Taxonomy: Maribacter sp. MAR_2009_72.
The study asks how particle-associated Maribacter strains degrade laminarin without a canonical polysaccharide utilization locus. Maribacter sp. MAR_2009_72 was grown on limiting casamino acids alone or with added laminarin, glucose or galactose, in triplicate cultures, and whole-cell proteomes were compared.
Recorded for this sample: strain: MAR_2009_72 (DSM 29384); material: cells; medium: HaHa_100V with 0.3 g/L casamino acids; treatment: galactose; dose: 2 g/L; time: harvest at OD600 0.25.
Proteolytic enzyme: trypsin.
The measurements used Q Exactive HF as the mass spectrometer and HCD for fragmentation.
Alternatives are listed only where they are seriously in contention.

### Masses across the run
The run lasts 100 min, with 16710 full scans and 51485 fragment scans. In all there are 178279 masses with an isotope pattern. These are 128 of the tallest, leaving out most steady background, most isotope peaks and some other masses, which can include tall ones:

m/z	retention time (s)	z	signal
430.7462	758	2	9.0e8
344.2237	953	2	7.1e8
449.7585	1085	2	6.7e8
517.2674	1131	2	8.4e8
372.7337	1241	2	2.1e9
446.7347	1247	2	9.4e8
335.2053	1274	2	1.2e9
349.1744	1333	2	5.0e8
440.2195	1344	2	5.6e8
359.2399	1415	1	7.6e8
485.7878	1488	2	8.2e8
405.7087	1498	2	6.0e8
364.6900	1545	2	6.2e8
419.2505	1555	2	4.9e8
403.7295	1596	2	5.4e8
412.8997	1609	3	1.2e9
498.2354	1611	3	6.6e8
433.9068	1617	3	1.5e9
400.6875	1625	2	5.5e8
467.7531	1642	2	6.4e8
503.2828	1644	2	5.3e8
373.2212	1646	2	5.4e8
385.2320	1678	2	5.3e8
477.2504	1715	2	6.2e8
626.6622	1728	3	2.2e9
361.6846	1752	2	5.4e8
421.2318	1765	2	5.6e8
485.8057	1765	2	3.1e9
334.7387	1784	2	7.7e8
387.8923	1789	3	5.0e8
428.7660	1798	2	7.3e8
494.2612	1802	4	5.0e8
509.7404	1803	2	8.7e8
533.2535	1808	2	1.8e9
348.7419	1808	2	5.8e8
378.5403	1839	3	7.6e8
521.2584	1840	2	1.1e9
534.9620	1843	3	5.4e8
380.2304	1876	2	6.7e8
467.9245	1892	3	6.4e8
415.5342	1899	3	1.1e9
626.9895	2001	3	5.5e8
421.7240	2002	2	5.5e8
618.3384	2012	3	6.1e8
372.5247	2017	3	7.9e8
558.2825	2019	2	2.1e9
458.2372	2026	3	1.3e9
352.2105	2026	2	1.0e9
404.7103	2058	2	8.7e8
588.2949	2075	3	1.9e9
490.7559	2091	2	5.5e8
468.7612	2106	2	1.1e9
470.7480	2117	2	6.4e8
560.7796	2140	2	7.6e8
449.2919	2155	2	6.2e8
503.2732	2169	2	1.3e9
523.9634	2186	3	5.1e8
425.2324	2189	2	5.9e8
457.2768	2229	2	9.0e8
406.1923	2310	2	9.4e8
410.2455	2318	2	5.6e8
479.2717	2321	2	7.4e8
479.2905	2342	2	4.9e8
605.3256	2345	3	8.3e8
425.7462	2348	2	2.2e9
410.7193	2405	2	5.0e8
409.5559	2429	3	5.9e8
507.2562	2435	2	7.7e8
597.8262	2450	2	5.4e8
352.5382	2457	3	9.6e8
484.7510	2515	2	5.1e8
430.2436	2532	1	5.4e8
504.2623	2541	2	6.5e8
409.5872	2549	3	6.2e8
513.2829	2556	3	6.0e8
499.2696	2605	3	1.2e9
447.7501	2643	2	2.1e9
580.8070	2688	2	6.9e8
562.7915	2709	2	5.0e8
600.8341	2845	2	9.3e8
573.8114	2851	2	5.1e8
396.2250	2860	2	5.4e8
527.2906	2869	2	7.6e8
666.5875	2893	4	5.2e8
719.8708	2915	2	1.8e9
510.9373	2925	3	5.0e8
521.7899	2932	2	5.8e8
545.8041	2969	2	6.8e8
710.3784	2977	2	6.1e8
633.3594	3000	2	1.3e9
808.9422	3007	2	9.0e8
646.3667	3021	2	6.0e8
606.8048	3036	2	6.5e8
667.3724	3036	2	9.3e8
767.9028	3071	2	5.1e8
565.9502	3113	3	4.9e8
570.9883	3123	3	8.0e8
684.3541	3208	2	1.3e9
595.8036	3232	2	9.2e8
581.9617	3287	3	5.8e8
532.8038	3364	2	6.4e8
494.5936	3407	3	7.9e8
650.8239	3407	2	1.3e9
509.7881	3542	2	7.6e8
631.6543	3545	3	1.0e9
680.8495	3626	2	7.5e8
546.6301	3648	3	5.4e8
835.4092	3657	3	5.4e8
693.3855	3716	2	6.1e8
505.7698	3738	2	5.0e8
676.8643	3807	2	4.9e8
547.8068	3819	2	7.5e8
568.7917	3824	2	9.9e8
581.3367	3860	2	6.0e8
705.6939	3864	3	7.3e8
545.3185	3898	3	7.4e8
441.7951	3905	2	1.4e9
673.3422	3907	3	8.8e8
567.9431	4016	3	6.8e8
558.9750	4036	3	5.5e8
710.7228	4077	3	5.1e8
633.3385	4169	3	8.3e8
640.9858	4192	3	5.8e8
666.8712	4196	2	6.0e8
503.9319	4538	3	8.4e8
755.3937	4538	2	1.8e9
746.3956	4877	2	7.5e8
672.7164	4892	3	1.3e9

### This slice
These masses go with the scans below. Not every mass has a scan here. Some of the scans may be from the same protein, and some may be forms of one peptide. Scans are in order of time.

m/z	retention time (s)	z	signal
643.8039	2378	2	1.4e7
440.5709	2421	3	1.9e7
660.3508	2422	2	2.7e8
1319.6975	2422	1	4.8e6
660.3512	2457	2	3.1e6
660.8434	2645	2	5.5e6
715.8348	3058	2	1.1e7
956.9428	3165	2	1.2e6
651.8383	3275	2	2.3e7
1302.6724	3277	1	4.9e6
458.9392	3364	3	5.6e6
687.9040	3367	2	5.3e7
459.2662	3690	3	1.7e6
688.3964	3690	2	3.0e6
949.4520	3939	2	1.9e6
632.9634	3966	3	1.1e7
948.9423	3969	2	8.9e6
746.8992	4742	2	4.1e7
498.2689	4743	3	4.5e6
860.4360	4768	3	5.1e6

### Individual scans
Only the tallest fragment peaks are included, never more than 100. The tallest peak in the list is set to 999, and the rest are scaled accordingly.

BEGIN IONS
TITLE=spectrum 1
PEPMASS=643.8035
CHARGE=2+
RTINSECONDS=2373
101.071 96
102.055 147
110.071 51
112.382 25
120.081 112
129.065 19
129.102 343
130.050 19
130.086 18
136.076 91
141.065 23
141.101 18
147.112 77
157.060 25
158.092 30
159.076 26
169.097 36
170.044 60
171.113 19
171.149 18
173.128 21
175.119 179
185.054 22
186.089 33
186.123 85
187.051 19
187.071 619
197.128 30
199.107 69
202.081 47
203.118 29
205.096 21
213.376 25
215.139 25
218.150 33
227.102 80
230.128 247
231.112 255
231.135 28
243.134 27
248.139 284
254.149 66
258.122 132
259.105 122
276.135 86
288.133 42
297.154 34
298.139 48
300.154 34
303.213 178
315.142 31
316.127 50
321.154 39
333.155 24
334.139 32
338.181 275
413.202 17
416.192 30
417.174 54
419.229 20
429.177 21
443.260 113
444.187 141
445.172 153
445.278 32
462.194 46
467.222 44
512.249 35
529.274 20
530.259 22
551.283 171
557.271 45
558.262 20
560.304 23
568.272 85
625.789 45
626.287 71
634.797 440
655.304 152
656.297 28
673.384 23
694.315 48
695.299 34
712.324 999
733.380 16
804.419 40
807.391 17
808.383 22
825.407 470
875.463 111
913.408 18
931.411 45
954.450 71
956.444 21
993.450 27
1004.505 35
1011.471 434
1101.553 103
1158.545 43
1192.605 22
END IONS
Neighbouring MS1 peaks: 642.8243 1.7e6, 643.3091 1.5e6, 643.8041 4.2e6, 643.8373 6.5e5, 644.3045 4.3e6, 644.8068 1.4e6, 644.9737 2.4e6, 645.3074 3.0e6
Possible identities:
- QFGDIASTEYR [0.99]
Fragment annotation: 101.071 [a1]; 102.055 [immonium E]; 120.081 [immonium F]; 136.076 [immonium Y]; 158.092 [y1-NH3]; 175.119 [y1]; 248.139 [a2]; 258.122 [b2-H2O]; 259.105 [b2-NH3]; 276.135 [b2]; 300.154 [int(DIA)]; 315.142 [b3-H2O]; 316.127 [b3-NH3]; 321.154 [y2-NH3]; 333.155 [b3]; 338.181 [y2]; 467.222 [y3]; 568.272 [y4]; 634.797 [parent-H2O²⁺]; 655.304 [y5]; 931.411 [b9-H2O]; 954.450 [y8]; 1011.471 [y9]; 1158.545 [y10]

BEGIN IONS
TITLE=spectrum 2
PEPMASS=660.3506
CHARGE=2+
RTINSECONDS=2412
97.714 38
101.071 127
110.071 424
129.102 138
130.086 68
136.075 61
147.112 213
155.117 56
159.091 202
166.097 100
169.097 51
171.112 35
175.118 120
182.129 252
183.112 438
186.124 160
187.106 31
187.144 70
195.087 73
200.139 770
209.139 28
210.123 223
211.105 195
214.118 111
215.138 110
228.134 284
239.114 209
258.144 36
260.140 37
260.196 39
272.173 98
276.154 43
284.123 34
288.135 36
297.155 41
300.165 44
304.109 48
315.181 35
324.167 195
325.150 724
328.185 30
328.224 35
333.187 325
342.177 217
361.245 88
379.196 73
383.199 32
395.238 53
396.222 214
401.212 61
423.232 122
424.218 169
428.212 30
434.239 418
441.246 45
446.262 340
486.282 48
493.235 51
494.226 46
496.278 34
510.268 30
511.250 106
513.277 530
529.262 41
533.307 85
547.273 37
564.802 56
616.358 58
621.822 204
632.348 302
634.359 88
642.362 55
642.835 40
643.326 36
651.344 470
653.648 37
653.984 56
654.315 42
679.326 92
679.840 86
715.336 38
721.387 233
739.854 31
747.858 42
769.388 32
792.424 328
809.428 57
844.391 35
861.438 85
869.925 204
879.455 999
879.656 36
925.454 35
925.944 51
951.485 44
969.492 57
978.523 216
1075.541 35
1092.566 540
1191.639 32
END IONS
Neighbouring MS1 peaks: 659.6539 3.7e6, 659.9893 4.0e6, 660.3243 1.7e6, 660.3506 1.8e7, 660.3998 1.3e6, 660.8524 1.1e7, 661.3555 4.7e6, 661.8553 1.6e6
Possible identities:
- QVNVSASTVTWK [0.99]
Fragment annotation: 101.071 [a1]; 129.102 [y1-H2O]; 130.086 [y1-NH3]; 147.112 [y1]; 159.091 [immonium W]; 169.097 [int(VS-H2O)]; 186.124 [int(VN-CO)]; 187.106 [int(VS)]; 200.139 [a2]; 210.123 [b2-H2O]; 211.105 [b2-NH3]; 214.118 [int(VN)]; 228.134 [b2]; 258.144 [int(VSA)]; 260.140 [int(TW-CO)]; 288.135 [int(TW)]; 315.181 [y2-H2O]; 324.167 [b3-H2O]; 325.150 [b3-NH3]; 342.177 [b3]; 423.232 [b4-H2O]; 424.218 [b4-NH3]; 434.239 [y3]; 441.246 [b4]; 510.268 [b5-H2O]; 511.250 [b5-NH3]; 533.307 [y4]; 634.359 [y5]; 651.344 [parent-H2O²⁺]; 721.387 [y6]; 769.388 [b8-H2O]; 792.424 [y7]; 861.438 [y8-H2O]; 879.455 [y8]; 969.492 [b10-H2O]; 978.523 [y9]; 1075.541 [y10-NH3]; 1092.566 [y10]; 1191.639 [y11]

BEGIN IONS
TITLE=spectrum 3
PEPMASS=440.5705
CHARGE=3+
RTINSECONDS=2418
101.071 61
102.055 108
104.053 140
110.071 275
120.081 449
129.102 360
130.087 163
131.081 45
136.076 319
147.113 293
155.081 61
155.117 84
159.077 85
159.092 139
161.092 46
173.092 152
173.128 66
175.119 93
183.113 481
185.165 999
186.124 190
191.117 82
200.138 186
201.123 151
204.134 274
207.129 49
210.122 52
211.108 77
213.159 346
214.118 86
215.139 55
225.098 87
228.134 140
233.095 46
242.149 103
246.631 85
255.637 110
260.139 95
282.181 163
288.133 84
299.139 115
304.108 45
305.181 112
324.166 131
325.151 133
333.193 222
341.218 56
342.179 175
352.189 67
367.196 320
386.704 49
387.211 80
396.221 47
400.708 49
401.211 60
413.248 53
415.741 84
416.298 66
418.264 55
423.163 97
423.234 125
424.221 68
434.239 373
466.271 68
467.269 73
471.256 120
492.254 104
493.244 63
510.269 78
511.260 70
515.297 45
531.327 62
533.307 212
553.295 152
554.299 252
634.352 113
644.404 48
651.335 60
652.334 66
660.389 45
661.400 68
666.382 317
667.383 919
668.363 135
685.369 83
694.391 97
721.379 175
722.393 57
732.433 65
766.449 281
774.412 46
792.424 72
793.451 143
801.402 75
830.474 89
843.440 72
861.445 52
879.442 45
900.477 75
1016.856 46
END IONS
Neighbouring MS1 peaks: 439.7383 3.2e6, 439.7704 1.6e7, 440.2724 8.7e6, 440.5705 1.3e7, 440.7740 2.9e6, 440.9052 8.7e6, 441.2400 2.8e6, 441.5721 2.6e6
Same neutral mass as scan 2, in a different charge state and at about the same time. Recurring here: scan 2's b3, y1, y3, y4, y5, y6, y7 and y8.
Possible identities:
- QVNVSASTVTWK [0.99]
Fragment annotation: 101.071 [a1]; 129.102 [y1-H2O]; 130.087 [y1-NH3]; 147.113 [y1]; 159.092 [immonium W]; 200.138 [a2]; 210.122 [b2-H2O]; 211.108 [b2-NH3]; 228.134 [b2]; 324.166 [b3-H2O]; 325.151 [b3-NH3]; 333.193 [y2]; 342.179 [b3]; 352.189 [y6-H2O²⁺]; 423.234 [b4-H2O]; 424.221 [b4-NH3]; 434.239 [y3]; 510.269 [b5-H2O]; 515.297 [y4-H2O]; 533.307 [y4]; 634.352 [y5]; 721.379 [y6]; 774.412 [y7-H2O]; 792.424 [y7]; 861.445 [y8-H2O]; 879.442 [y8]
Likely interfering peptide: IVLSVYGK, 2+, precursor 439.77. Ions: 204.134 [y2]; 213.159 [b2]; 367.196 [y3]; 553.295 [y5]; 666.382 [y6]; 732.433 [b7]

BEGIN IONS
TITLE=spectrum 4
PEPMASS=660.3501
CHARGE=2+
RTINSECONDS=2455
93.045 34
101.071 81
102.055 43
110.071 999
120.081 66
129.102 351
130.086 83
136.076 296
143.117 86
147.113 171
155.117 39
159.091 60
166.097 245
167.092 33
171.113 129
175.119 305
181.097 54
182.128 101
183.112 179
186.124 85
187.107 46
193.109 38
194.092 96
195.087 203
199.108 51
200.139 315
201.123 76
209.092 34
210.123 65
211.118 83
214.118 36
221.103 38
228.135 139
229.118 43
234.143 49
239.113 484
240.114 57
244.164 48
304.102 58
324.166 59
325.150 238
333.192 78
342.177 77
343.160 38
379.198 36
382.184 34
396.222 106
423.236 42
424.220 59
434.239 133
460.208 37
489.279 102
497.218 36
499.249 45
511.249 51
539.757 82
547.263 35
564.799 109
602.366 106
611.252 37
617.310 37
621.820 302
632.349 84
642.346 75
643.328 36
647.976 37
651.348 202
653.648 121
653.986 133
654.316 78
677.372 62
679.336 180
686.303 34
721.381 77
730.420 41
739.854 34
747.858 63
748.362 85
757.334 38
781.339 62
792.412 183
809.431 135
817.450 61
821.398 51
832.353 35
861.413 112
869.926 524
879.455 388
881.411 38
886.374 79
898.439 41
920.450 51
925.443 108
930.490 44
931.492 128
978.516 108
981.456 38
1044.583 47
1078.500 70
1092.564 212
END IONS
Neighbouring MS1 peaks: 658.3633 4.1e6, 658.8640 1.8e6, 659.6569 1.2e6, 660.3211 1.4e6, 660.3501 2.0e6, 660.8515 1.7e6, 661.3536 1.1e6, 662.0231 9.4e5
The same precursor as scan 2. Recurring here: that scan's b2, b3, y1, y3, y6, y8, y9 and y10.
Possible identities:
- QVNVSASTVTWK [0.99]
Fragment annotation: 101.071 [a1]; 129.102 [y1-H2O]; 130.086 [y1-NH3]; 147.113 [y1]; 159.091 [immonium W]; 200.139 [a2]; 210.123 [b2-H2O]; 228.135 [b2]; 324.166 [b3-H2O]; 325.150 [b3-NH3]; 333.192 [y2]; 342.177 [b3]; 423.236 [b4-H2O]; 424.220 [b4-NH3]; 434.239 [y3]; 511.249 [b5-NH3]; 651.348 [parent-H2O²⁺]; 721.381 [y6]; 879.455 [y8]; 978.516 [y9]; 1092.564 [y10]
Likely interfering peptide: KESDPEAEYNSQLSNLR, 3+, precursor 660.65. Ions: 175.119 [y1]; 489.279 [y4]; 730.420 [y6]; 757.334 [b7]; 817.450 [y7]; 886.374 [b8]; 931.492 [y8]

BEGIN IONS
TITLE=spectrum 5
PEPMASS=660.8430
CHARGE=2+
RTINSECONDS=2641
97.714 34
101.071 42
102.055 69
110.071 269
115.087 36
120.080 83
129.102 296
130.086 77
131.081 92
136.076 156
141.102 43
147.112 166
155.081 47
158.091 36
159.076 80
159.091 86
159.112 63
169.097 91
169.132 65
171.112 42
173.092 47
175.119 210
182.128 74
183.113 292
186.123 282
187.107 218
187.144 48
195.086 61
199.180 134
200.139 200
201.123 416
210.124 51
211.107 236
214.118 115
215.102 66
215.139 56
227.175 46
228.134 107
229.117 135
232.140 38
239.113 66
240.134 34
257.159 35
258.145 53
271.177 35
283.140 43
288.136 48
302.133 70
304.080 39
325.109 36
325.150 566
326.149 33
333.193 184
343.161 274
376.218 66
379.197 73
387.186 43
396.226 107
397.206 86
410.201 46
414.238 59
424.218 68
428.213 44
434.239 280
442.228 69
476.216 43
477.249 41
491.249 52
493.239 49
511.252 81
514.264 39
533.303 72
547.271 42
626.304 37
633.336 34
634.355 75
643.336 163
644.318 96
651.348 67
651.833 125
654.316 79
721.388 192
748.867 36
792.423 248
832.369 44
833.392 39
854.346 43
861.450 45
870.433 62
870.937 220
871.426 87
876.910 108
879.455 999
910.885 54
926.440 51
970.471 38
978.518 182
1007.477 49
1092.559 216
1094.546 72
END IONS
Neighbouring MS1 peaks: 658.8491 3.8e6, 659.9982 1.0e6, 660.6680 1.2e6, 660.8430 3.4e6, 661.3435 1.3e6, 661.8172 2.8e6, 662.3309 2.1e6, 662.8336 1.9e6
Against scan 3, this peptide measures about 0.98 Da heavier. The peaks in common include scan 3's y1, y2, y3, y4, y5, y6, y7 and y8. Shifted by that mass: that scan's b2 to 229.117, b3 to 343.161.
Possible identities:
- Q[Deamidated]VNVSASTVTWK [0.98]
Fragment annotation: 102.055 [a1]; 129.102 [y1-H2O]; 130.086 [y1-NH3]; 131.081 [int(SA-CO)]; 147.112 [y1]; 159.076 [int(SA)]; 159.091 [immonium W]; 159.112 [int(VS-CO)]; 169.097 [int(VS-H2O)]; 186.123 [int(VN-CO)]; 187.107 [int(VS)]; 201.123 [a2]; 211.107 [b2-H2O]; 214.118 [int(VN)]; 229.117 [b2]; 240.134 [int(VSA-H2O)]; 258.145 [int(VSA)]; 288.136 [int(TW)]; 325.150 [b3-H2O]; 333.193 [y2]; 343.161 [b3]; 424.218 [b4-H2O]; 434.239 [y3]; 442.228 [b4]; 511.252 [b5-H2O]; 533.303 [y4]; 634.355 [y5]; 651.833 [parent-H2O²⁺]; 721.388 [y6]; 792.423 [y7]; 861.450 [y8-H2O]; 879.455 [y8]; 970.471 [b10-H2O]; 978.518 [y9]; 1092.559 [y10]

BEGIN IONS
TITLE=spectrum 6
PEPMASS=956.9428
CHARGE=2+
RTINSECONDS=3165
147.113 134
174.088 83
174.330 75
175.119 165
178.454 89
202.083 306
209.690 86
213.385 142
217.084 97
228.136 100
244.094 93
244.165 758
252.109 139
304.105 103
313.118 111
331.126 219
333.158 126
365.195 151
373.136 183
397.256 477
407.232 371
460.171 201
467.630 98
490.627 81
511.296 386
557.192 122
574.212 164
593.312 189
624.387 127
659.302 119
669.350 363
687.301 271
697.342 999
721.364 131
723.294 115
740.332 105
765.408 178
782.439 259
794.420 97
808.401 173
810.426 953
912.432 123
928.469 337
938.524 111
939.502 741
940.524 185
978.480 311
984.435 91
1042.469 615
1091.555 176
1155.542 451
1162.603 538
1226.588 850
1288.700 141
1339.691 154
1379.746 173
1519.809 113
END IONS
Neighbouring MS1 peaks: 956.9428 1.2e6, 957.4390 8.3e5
Possible identities:
- NSEENIALSM[Oxidation]SQWYPK [0.99]
Fragment annotation: 147.113 [y1]; 174.088 [a2]; 202.083 [b2]; 244.165 [y2]; 313.118 [b3-H2O]; 331.126 [b3]; 373.136 [int(EEN)]; 407.232 [y3]; 460.171 [b4]; 557.192 [b5-NH3]; 574.212 [b5]; 593.312 [y4]; 659.302 [a6]; 687.301 [b6]; 721.364 [y5]; 740.332 [b7-H2O]; 808.401 [y6]; 1042.469 [y8]; 1091.555 [y9-CH4SO]; 1155.542 [y9]; 1226.588 [y10]; 1339.691 [y11]

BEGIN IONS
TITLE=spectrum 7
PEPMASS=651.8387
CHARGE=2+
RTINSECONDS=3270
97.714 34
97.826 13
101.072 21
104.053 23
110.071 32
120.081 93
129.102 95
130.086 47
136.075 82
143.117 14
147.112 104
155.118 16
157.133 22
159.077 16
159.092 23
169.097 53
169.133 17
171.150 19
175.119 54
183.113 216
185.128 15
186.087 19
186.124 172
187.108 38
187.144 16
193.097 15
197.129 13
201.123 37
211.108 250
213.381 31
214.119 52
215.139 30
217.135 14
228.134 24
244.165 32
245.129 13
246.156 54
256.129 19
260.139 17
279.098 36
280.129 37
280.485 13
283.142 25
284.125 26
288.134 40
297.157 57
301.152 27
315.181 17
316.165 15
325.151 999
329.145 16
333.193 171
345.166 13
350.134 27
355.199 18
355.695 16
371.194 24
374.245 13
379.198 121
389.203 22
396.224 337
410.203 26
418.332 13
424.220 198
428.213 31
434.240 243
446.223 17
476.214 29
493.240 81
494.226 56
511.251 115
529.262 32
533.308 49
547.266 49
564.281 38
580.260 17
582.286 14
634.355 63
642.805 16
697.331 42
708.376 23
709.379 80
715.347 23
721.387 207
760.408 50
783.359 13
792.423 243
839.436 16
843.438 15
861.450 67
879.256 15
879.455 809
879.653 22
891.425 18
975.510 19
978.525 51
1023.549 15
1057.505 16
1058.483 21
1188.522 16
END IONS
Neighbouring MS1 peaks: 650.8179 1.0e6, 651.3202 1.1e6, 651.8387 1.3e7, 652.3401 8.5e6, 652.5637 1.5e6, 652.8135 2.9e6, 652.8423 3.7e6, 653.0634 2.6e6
Compared with scan 4, this peptide measures about 17.02 Da lighter. Shared peaks include that scan's y1, y2, y3, y6, y8 and y9. Shifted by that mass: that scan's b2 to 211.108, b3 to 325.151.
Possible identities:
- [Gln->pyro-Glu]-QVNVSASTVTWK [0.99]
Fragment annotation: 101.072 [immonium Q]; 129.102 [y1-H2O]; 130.086 [y1-NH3]; 147.112 [y1]; 159.077 [int(SA)]; 159.092 [immonium W]; 169.097 [int(VS-H2O)]; 183.113 [a2]; 186.124 [int(VN-CO)]; 187.108 [int(VS)]; 193.097 [b2-H2O]; 201.123 [int(TV)]; 211.108 [b2]; 214.119 [int(VN)]; 260.139 [int(TW-CO)]; 283.142 [int(NVS-H2O)]; 288.134 [int(TW)]; 297.157 [a3]; 301.152 [int(NVS)]; 315.181 [y2-H2O]; 316.165 [y2-NH3]; 325.151 [b3]; 333.193 [y2]; 389.203 [int(STVT)]; 396.224 [a4]; 424.220 [b4]; 434.240 [y3]; 493.240 [b5-H2O]; 494.226 [b5-NH3]; 511.251 [b5]; 533.308 [y4]; 564.281 [b6-H2O]; 582.286 [b6]; 634.355 [y5]; 721.387 [y6]; 792.423 [y7]; 861.450 [y8-H2O]; 879.455 [y8]; 978.525 [y9]

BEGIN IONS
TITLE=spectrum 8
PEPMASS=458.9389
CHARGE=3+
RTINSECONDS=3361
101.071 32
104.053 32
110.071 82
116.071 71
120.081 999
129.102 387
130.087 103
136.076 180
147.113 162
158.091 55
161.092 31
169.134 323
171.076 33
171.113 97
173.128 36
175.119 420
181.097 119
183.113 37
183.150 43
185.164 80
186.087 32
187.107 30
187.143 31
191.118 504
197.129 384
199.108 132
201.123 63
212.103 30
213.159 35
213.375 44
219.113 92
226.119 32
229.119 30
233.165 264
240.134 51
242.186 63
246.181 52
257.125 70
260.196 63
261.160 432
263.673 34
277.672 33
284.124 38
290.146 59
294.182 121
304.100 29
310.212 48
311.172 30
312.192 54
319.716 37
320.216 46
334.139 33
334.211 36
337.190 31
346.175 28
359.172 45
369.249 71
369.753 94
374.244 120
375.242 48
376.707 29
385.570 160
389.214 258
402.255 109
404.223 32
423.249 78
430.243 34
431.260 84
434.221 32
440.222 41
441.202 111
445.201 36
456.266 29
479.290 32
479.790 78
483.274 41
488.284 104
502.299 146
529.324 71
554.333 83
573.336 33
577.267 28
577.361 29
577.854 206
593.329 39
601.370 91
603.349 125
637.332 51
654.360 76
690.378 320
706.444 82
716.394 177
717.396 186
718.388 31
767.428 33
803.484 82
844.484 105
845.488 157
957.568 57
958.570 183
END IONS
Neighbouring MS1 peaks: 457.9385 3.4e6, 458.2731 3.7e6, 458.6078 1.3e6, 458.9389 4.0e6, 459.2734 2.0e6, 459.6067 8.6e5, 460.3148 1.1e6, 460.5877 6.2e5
Possible identities:
- LFIPTISTANAVK [0.99]
Fragment annotation: 120.081 [immonium F]; 129.102 [y1-H2O]; 130.087 [y1-NH3]; 147.113 [y1]; 233.165 [a2]; 246.181 [y2]; 257.125 [int(ANA)]; 261.160 [b2]; 294.182 [int(IPT-H2O)]; 312.192 [int(IPT)]; 374.244 [b3]; 431.260 [y4]; 502.299 [y5]; 554.333 [b5-H2O]; 603.349 [y6]; 690.378 [y7]
Likely interfering peptide: AFPVIKDLVVDR, 3+, precursor 457.94. Ions: 175.119 [y1]; 219.113 [b2]; 290.146 [y2]; 389.214 [y3]; 488.284 [y4]; 601.370 [y5]; 716.394 [y6]; 844.484 [y7]; 957.568 [y8]

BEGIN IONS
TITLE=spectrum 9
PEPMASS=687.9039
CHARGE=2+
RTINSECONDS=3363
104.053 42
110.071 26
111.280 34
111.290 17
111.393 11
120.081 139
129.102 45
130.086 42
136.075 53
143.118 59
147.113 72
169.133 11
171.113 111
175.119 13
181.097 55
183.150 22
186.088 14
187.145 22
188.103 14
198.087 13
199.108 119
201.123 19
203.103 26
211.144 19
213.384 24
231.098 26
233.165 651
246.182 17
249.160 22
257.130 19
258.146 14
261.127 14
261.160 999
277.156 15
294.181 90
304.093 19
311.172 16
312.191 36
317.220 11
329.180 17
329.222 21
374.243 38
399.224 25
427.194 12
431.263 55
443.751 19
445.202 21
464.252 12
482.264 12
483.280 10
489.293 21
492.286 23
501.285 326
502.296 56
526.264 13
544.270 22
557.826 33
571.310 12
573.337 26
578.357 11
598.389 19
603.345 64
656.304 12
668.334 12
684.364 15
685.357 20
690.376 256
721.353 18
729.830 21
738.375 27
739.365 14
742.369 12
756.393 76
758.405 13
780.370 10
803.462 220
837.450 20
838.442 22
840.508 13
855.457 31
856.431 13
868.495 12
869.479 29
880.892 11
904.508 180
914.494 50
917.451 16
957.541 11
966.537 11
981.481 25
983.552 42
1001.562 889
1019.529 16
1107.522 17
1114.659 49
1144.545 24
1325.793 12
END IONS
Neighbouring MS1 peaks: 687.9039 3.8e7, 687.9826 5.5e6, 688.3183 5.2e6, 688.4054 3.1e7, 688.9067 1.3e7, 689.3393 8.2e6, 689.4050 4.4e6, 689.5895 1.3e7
The same neutral mass as scan 8, at another charge and at about the same time. The peaks in common include scan 8's b2, b3, y1, y2, y4, y5, y6 and y7.
Possible identities:
- LFIPTISTANAVK [0.99]
Fragment annotation: 120.081 [immonium F]; 129.102 [y1-H2O]; 130.086 [y1-NH3]; 143.118 [int(AV-CO)]; 147.113 [y1]; 171.113 [int(AV)]; 181.097 [int(PT-H2O)]; 183.150 [int(IP-CO)]; 186.088 [int(AN)]; 199.108 [int(PT)]; 201.123 [int(IS)]; 211.144 [int(IP)]; 233.165 [a2]; 246.182 [y2]; 261.160 [b2]; 294.181 [int(IPT-H2O)]; 312.191 [int(IPT)]; 317.220 [y3]; 374.243 [b3]; 399.224 [int(PTIS)]; 431.263 [y4]; 443.751 [y9-H2O²⁺]; 501.285 [y10²⁺]; 502.296 [y5]; 557.826 [y11²⁺]; 571.310 [int(PTISTA)]; 603.345 [y6]; 690.376 [y7]; 803.462 [y8]; 904.508 [y9]; 983.552 [y10-H2O]; 1001.562 [y10]

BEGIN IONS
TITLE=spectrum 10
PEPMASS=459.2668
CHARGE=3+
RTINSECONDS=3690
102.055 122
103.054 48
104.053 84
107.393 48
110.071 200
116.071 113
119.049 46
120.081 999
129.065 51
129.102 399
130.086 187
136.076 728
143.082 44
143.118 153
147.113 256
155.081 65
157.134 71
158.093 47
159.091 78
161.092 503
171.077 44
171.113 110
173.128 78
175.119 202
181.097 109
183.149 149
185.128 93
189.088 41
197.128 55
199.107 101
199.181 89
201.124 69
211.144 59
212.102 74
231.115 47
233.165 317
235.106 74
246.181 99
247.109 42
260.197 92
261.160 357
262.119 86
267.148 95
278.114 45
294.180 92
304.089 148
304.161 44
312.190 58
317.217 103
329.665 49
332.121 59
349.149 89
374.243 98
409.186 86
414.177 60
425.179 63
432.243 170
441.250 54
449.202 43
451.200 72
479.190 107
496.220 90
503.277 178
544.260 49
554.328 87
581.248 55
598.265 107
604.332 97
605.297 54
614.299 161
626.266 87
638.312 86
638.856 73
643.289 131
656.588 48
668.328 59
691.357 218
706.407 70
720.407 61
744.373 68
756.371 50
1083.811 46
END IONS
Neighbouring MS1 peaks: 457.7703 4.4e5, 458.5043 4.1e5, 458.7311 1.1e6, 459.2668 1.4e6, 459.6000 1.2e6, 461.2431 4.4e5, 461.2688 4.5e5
Relative to scan 8, this peptide measures about 0.98 Da heavier. The peaks in common include that scan's b2, b3, y1 and y2. Moved by the same mass: scan 8's y4 to 432.243, y5 to 503.277, y6 to 604.332, y7 to 691.357.
Possible identities:
- LFIPTISTAN[Deamidated]AVK [0.99]
Fragment annotation: 120.081 [immonium F]; 129.102 [y1-H2O]; 130.086 [y1-NH3]; 147.113 [y1]; 233.165 [a2]; 246.181 [y2]; 261.160 [b2]; 294.180 [int(IPT-H2O)]; 312.190 [int(IPT)]; 317.217 [y3]; 374.243 [b3]; 432.243 [y4]; 503.277 [y5]; 554.328 [b5-H2O]; 604.332 [y6]; 691.357 [y7]

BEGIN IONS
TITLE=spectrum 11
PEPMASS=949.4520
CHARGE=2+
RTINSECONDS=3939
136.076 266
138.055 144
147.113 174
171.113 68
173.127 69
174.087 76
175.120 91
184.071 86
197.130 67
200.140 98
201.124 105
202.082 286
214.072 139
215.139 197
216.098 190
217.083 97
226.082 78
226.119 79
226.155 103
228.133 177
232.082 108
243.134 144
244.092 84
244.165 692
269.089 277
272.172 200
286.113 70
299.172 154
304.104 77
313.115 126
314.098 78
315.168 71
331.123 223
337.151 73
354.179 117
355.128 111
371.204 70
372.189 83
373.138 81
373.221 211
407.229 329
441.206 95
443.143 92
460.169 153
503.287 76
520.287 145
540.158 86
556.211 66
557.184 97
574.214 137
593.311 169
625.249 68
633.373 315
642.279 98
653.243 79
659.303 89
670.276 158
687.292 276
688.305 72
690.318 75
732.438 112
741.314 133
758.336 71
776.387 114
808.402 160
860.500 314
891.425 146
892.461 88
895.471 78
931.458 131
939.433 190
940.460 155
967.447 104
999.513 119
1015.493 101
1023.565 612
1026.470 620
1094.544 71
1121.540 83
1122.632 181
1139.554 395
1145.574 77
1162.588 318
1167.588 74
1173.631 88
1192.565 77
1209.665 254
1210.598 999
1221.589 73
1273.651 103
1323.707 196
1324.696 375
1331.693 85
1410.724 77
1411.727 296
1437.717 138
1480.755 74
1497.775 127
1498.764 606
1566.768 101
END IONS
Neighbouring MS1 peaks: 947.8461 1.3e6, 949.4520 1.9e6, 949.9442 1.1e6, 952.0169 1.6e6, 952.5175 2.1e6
Possible identities:
- NSEENIALSMSQWYPK at M+1 [0.99]
Fragment annotation: 136.076 [immonium Y]; 147.113 [y1]; 174.087 [a2]; 184.071 [b2-H2O]; 202.082 [b2]; 226.155 [y2-H2O]; 244.165 [y2]; 299.172 [int(NIA)]; 313.115 [b3-H2O]; 314.098 [b3-NH3]; 331.123 [b3]; 373.138 [int(EEN)]; 407.229 [y3]; 443.143 [b4-NH3]; 460.169 [b4]; 557.184 [b5-NH3]; 574.214 [b5]; 593.311 [y4]; 659.303 [a6]; 670.276 [b6-NH3]; 687.292 [b6]; 741.314 [b7-NH3]; 758.336 [b7]; 808.402 [y6]; 939.433 [y7]; 1026.470 [y8]; 1121.540 [y9-H2O]; 1139.554 [y9]; 1192.565 [y10-H2O]; 1210.598 [y10]; 1437.717 [y12]; 1566.768 [y13]

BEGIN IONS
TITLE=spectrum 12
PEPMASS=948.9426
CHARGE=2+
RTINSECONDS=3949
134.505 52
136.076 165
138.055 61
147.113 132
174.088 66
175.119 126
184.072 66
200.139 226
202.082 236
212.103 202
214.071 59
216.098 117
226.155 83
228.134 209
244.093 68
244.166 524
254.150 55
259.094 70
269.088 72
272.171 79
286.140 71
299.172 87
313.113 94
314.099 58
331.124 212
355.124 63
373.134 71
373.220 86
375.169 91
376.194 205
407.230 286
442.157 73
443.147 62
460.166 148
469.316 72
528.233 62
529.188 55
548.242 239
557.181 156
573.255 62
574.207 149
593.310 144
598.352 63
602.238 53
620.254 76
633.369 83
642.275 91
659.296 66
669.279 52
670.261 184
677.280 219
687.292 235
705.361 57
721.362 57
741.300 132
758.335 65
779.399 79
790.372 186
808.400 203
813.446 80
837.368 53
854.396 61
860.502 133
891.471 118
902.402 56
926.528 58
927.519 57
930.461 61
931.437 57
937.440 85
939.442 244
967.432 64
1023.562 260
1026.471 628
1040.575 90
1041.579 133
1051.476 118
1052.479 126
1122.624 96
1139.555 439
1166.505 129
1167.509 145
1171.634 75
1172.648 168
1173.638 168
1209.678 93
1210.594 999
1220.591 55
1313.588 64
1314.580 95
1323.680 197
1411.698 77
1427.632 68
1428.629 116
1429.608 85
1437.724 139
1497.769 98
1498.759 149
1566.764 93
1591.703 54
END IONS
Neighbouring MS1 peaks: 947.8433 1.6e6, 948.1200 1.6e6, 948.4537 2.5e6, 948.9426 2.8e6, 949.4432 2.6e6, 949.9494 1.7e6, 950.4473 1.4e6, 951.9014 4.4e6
Compared with scan 6, this peptide measures about 16.00 Da lighter. The peaks in common include that scan's b5, b6, y1, y2, y3, y4, y5 and y6. Shifted by that mass: that scan's y8 to 1026.471, y9 to 1139.555, y10 to 1210.594, y11 to 1323.680.
Possible identities:
- NSEENIALSMSQWYPK [0.99]
Fragment annotation: 136.076 [immonium Y]; 147.113 [y1]; 174.088 [a2]; 184.072 [b2-H2O]; 200.139 [int(NI-CO)]; 202.082 [b2]; 216.098 [int(SQ)]; 226.155 [y2-H2O]; 228.134 [int(NI)]; 244.093 [int(EN)]; 244.166 [y2]; 259.094 [int(EE)]; 299.172 [int(NIA)]; 313.113 [b3-H2O]; 314.099 [b3-NH3]; 331.124 [b3]; 355.124 [int(EEN-H2O)]; 373.134 [int(EEN)]; 407.230 [y3]; 442.157 [b4-H2O]; 443.147 [b4-NH3]; 460.166 [b4]; 557.181 [b5-NH3]; 574.207 [b5]; 593.310 [y4]; 659.296 [a6]; 669.279 [b6-H2O]; 670.261 [b6-NH3]; 687.292 [b6]; 721.362 [y5]; 741.300 [b7-NH3]; 758.335 [b7]; 808.400 [y6]; 854.396 [b8-NH3]; 939.442 [y7]; 1026.471 [y8]; 1139.555 [y9]; 1210.594 [y10]; 1323.680 [y11]; 1437.724 [y12]; 1566.764 [y13]

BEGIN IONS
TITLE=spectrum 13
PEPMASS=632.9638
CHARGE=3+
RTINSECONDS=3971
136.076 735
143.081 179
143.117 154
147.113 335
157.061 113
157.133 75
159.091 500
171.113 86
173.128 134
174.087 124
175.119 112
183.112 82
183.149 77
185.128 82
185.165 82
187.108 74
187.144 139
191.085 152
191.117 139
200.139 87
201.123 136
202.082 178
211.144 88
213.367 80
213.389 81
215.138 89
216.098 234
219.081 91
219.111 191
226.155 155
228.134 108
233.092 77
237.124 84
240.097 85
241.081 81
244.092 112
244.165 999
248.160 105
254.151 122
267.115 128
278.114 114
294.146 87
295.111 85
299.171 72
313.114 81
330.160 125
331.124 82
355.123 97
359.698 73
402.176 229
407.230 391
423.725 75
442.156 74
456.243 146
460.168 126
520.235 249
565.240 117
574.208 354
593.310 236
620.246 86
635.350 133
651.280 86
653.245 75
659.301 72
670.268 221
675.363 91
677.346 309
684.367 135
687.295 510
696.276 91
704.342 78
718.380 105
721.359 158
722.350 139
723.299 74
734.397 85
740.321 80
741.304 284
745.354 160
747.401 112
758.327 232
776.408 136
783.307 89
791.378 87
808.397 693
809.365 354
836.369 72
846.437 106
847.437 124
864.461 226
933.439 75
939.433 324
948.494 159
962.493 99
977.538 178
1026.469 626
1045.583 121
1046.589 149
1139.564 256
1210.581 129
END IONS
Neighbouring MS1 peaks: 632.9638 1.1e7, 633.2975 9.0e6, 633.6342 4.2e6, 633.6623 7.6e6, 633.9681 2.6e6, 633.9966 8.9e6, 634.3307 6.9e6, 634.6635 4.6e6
Same neutral mass as scan 12, at another charge and at about the same time. Recurring here: scan 12's y3, y4, y5, y6, y7, y8, y9 and y10.
Possible identities:
- NSEENIALSMSQWYPK [0.99]
Fragment annotation: 136.076 [immonium Y]; 147.113 [y1]; 157.133 [int(IA-CO)]; 159.091 [immonium W]; 173.128 [int(LS-CO)]; 174.087 [a2]; 183.112 [int(LS-H2O)]; 185.128 [int(IA)]; 191.085 [int(SM-CO)]; 200.139 [int(NI-CO)]; 201.123 [int(LS)]; 202.082 [b2]; 216.098 [int(SQ)]; 219.081 [int(SM)]; 226.155 [y2-H2O]; 228.134 [int(NI)]; 244.092 [int(EN)]; 244.165 [y2]; 299.171 [int(NIA)]; 313.114 [b3-H2O]; 331.124 [b3]; 402.176 [int(SQW)]; 407.230 [y3]; 442.156 [b4-H2O]; 460.168 [b4]; 565.240 [int(SQWY)]; 574.208 [b5]; 593.310 [y4]; 659.301 [a6]; 670.268 [b6-NH3]; 687.295 [b6]; 704.342 [y5-NH3]; 721.359 [y5]; 740.321 [b7-H2O]; 741.304 [b7-NH3]; 758.327 [b7]; 791.378 [y6-NH3]; 808.397 [y6]; 939.433 [y7]; 1026.469 [y8]; 1139.564 [y9]; 1210.581 [y10]
Likely interfering peptide: VAHIDVTQLLSAMPEM[Oxidation]K, 3+, precursor 633.66. Ions: 171.113 [b2]; 294.146 [y2]; 635.350 [b6]; 651.280 [y5]; 864.461 [b8]; 977.538 [b9]

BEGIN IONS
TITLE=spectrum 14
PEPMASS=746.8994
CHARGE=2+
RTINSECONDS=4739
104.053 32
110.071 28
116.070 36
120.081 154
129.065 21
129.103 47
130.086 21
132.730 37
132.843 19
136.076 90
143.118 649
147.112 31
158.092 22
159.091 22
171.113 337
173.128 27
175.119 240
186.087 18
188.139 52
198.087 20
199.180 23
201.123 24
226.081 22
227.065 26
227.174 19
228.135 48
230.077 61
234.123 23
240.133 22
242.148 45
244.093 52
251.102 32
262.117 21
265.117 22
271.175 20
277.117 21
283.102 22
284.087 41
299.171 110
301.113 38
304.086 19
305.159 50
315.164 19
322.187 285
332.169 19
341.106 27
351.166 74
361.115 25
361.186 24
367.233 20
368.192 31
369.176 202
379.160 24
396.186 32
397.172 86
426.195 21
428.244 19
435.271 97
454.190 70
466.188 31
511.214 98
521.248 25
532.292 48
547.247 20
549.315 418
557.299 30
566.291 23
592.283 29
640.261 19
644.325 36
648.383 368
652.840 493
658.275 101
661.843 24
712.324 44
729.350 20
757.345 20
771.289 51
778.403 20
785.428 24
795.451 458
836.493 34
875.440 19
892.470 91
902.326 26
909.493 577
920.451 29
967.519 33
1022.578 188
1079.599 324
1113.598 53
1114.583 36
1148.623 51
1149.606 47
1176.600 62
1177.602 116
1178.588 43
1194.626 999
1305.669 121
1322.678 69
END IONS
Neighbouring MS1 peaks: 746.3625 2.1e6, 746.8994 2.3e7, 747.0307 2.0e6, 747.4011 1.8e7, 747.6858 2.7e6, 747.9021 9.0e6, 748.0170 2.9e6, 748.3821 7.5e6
Possible identities:
- GLQN[Deamidated]GLNFVNIFR [0.99]
Fragment annotation: 120.081 [immonium F]; 143.118 [a2]; 158.092 [y1-NH3]; 171.113 [b2]; 175.119 [y1]; 228.135 [int(LN)]; 234.123 [int(NF-CO)]; 242.148 [int(LQ)]; 244.093 [int(QN[Deamidated])]; 262.117 [int(NF)]; 271.175 [a3]; 299.171 [b3]; 301.113 [int(QN[Deamidated]G)]; 305.159 [y2-NH3]; 322.187 [y2]; 361.186 [int(NFV)]; 396.186 [b4-H2O]; 397.172 [b4-NH3]; 435.271 [y3]; 454.190 [b5-NH3]; 532.292 [y4-NH3]; 549.315 [y4]; 566.291 [b6-H2O]; 648.383 [y5]; 661.843 [y11²⁺]; 795.451 [y6]; 892.470 [y7-NH3]; 909.493 [y7]; 1022.578 [y8]; 1079.599 [y9]; 1177.602 [y10-NH3]; 1194.626 [y10]; 1305.669 [y11-NH3]; 1322.678 [y11]

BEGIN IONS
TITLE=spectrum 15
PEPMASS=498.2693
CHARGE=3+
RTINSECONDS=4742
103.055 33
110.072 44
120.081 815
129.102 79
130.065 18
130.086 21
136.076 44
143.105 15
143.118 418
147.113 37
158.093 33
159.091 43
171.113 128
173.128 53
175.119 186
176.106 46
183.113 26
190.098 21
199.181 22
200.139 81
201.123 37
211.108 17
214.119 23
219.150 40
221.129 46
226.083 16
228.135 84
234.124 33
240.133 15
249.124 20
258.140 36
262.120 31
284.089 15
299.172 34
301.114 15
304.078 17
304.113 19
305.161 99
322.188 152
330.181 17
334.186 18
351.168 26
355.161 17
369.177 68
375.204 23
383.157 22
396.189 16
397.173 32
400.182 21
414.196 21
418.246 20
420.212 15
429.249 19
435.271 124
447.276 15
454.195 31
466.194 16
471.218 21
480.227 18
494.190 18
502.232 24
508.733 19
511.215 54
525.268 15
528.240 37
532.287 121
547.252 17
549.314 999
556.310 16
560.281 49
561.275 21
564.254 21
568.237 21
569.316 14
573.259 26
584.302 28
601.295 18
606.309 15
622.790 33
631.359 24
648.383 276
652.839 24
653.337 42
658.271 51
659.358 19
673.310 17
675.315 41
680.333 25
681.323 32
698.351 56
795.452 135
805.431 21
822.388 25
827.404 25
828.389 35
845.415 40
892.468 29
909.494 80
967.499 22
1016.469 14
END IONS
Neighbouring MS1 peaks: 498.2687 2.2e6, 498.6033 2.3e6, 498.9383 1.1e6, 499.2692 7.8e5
Same neutral mass as scan 14, at another charge and at about the same time. Shared peaks include scan 14's b3, y1, y2, y3, y4, y5, y6 and y7.
Possible identities:
- GLQN[Deamidated]GLNFVNIFR [0.95]
Fragment annotation: 120.081 [immonium F]; 143.118 [a2]; 158.093 [y1-NH3]; 171.113 [b2]; 175.119 [y1]; 200.139 [int(LN-CO)]; 214.119 [int(VN)]; 228.135 [int(LN)]; 234.124 [int(NF-CO)]; 262.120 [int(NF)]; 299.172 [b3]; 301.114 [int(QN[Deamidated]G)]; 305.161 [y2-NH3]; 322.188 [y2]; 375.204 [int(LNF)]; 396.189 [b4-H2O]; 397.173 [b4-NH3]; 400.182 [int(N[Deamidated]GLN)]; 414.196 [b4]; 418.246 [y3-NH3]; 435.271 [y3]; 454.195 [b5-NH3]; 471.218 [b5]; 532.287 [y4-NH3]; 549.314 [y4]; 556.310 [a6]; 584.302 [b6]; 631.359 [y5-NH3]; 648.383 [y5]; 653.337 [y11-NH3²⁺]; 680.333 [b7-H2O]; 681.323 [b7-NH3]; 698.351 [b7]; 795.452 [y6]; 827.404 [b8-H2O]; 828.389 [b8-NH3]; 845.415 [b8]; 892.468 [y7-NH3]; 909.494 [y7]

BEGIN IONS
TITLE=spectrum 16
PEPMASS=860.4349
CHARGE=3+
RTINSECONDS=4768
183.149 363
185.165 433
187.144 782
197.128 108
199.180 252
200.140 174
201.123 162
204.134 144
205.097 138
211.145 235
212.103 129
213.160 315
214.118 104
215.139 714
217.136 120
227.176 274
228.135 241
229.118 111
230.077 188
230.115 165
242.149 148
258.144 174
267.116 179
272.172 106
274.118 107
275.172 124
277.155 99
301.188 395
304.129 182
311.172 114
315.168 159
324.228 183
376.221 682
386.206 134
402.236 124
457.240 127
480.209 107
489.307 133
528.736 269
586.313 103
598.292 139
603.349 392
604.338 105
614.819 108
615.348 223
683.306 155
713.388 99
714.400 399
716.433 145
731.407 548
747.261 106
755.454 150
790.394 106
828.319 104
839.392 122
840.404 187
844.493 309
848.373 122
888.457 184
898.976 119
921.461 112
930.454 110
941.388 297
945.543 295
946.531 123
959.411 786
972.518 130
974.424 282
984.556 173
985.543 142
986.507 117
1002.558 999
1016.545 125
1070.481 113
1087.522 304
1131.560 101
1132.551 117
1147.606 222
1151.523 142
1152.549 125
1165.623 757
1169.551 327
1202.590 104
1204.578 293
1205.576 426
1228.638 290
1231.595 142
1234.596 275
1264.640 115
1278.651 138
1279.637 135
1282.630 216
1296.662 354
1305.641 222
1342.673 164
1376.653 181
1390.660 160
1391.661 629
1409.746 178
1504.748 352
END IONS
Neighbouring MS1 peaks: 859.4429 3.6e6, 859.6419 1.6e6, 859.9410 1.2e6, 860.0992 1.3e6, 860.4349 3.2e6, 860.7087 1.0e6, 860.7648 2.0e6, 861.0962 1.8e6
Possible identities:
- VLSWDDDQPLLMYGTIQNITQK at M+1 [0.99]
Fragment annotation: 185.165 [a2]; 213.160 [b2]; 258.144 [y2-NH3]; 275.172 [y2]; 324.228 [int(PLL)]; 376.221 [y3]; 457.240 [int(TIQN)]; 489.307 [y4]; 603.349 [y5]; 713.388 [y6-H2O]; 731.407 [y6]; 844.493 [y7]; 945.543 [y8]; 959.411 [b8]; 984.556 [y9-H2O]; 985.543 [y9-NH3]; 1002.558 [y9]; 1147.606 [y10-H2O]; 1165.623 [y10]; 1169.551 [b10]; 1231.595 [y21-NH3²⁺]; 1278.651 [y11-H2O]; 1279.637 [y11-NH3]; 1282.630 [b11]; 1296.662 [y11]; 1409.746 [y12]

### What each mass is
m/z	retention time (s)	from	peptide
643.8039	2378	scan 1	QFGDIASTEYR
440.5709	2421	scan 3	QVNVSASTVTWK
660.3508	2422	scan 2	QVNVSASTVTWK
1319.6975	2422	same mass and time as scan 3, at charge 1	QVNVSASTVTWK
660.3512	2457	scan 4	QVNVSASTVTWK
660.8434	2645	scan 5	Q[Deamidated]VNVSASTVTWK
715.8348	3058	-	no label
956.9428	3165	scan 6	NSEENIALSM[Oxidation]SQWYPK
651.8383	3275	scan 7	[Gln->pyro-Glu]-QVNVSASTVTWK
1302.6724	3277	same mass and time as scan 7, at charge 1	[Gln->pyro-Glu]-QVNVSASTVTWK
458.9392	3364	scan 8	LFIPTISTANAVK
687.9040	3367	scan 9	LFIPTISTANAVK
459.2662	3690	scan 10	LFIPTISTAN[Deamidated]AVK
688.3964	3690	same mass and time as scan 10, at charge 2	LFIPTISTAN[Deamidated]AVK
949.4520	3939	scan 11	NSEENIALSMSQWYPK at M+1
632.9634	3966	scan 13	NSEENIALSMSQWYPK
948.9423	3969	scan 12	NSEENIALSMSQWYPK
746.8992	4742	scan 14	GLQN[Deamidated]GLNFVNIFR
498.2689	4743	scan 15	GLQN[Deamidated]GLNFVNIFR
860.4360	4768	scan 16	VLSWDDDQPLLMYGTIQNITQK at M+1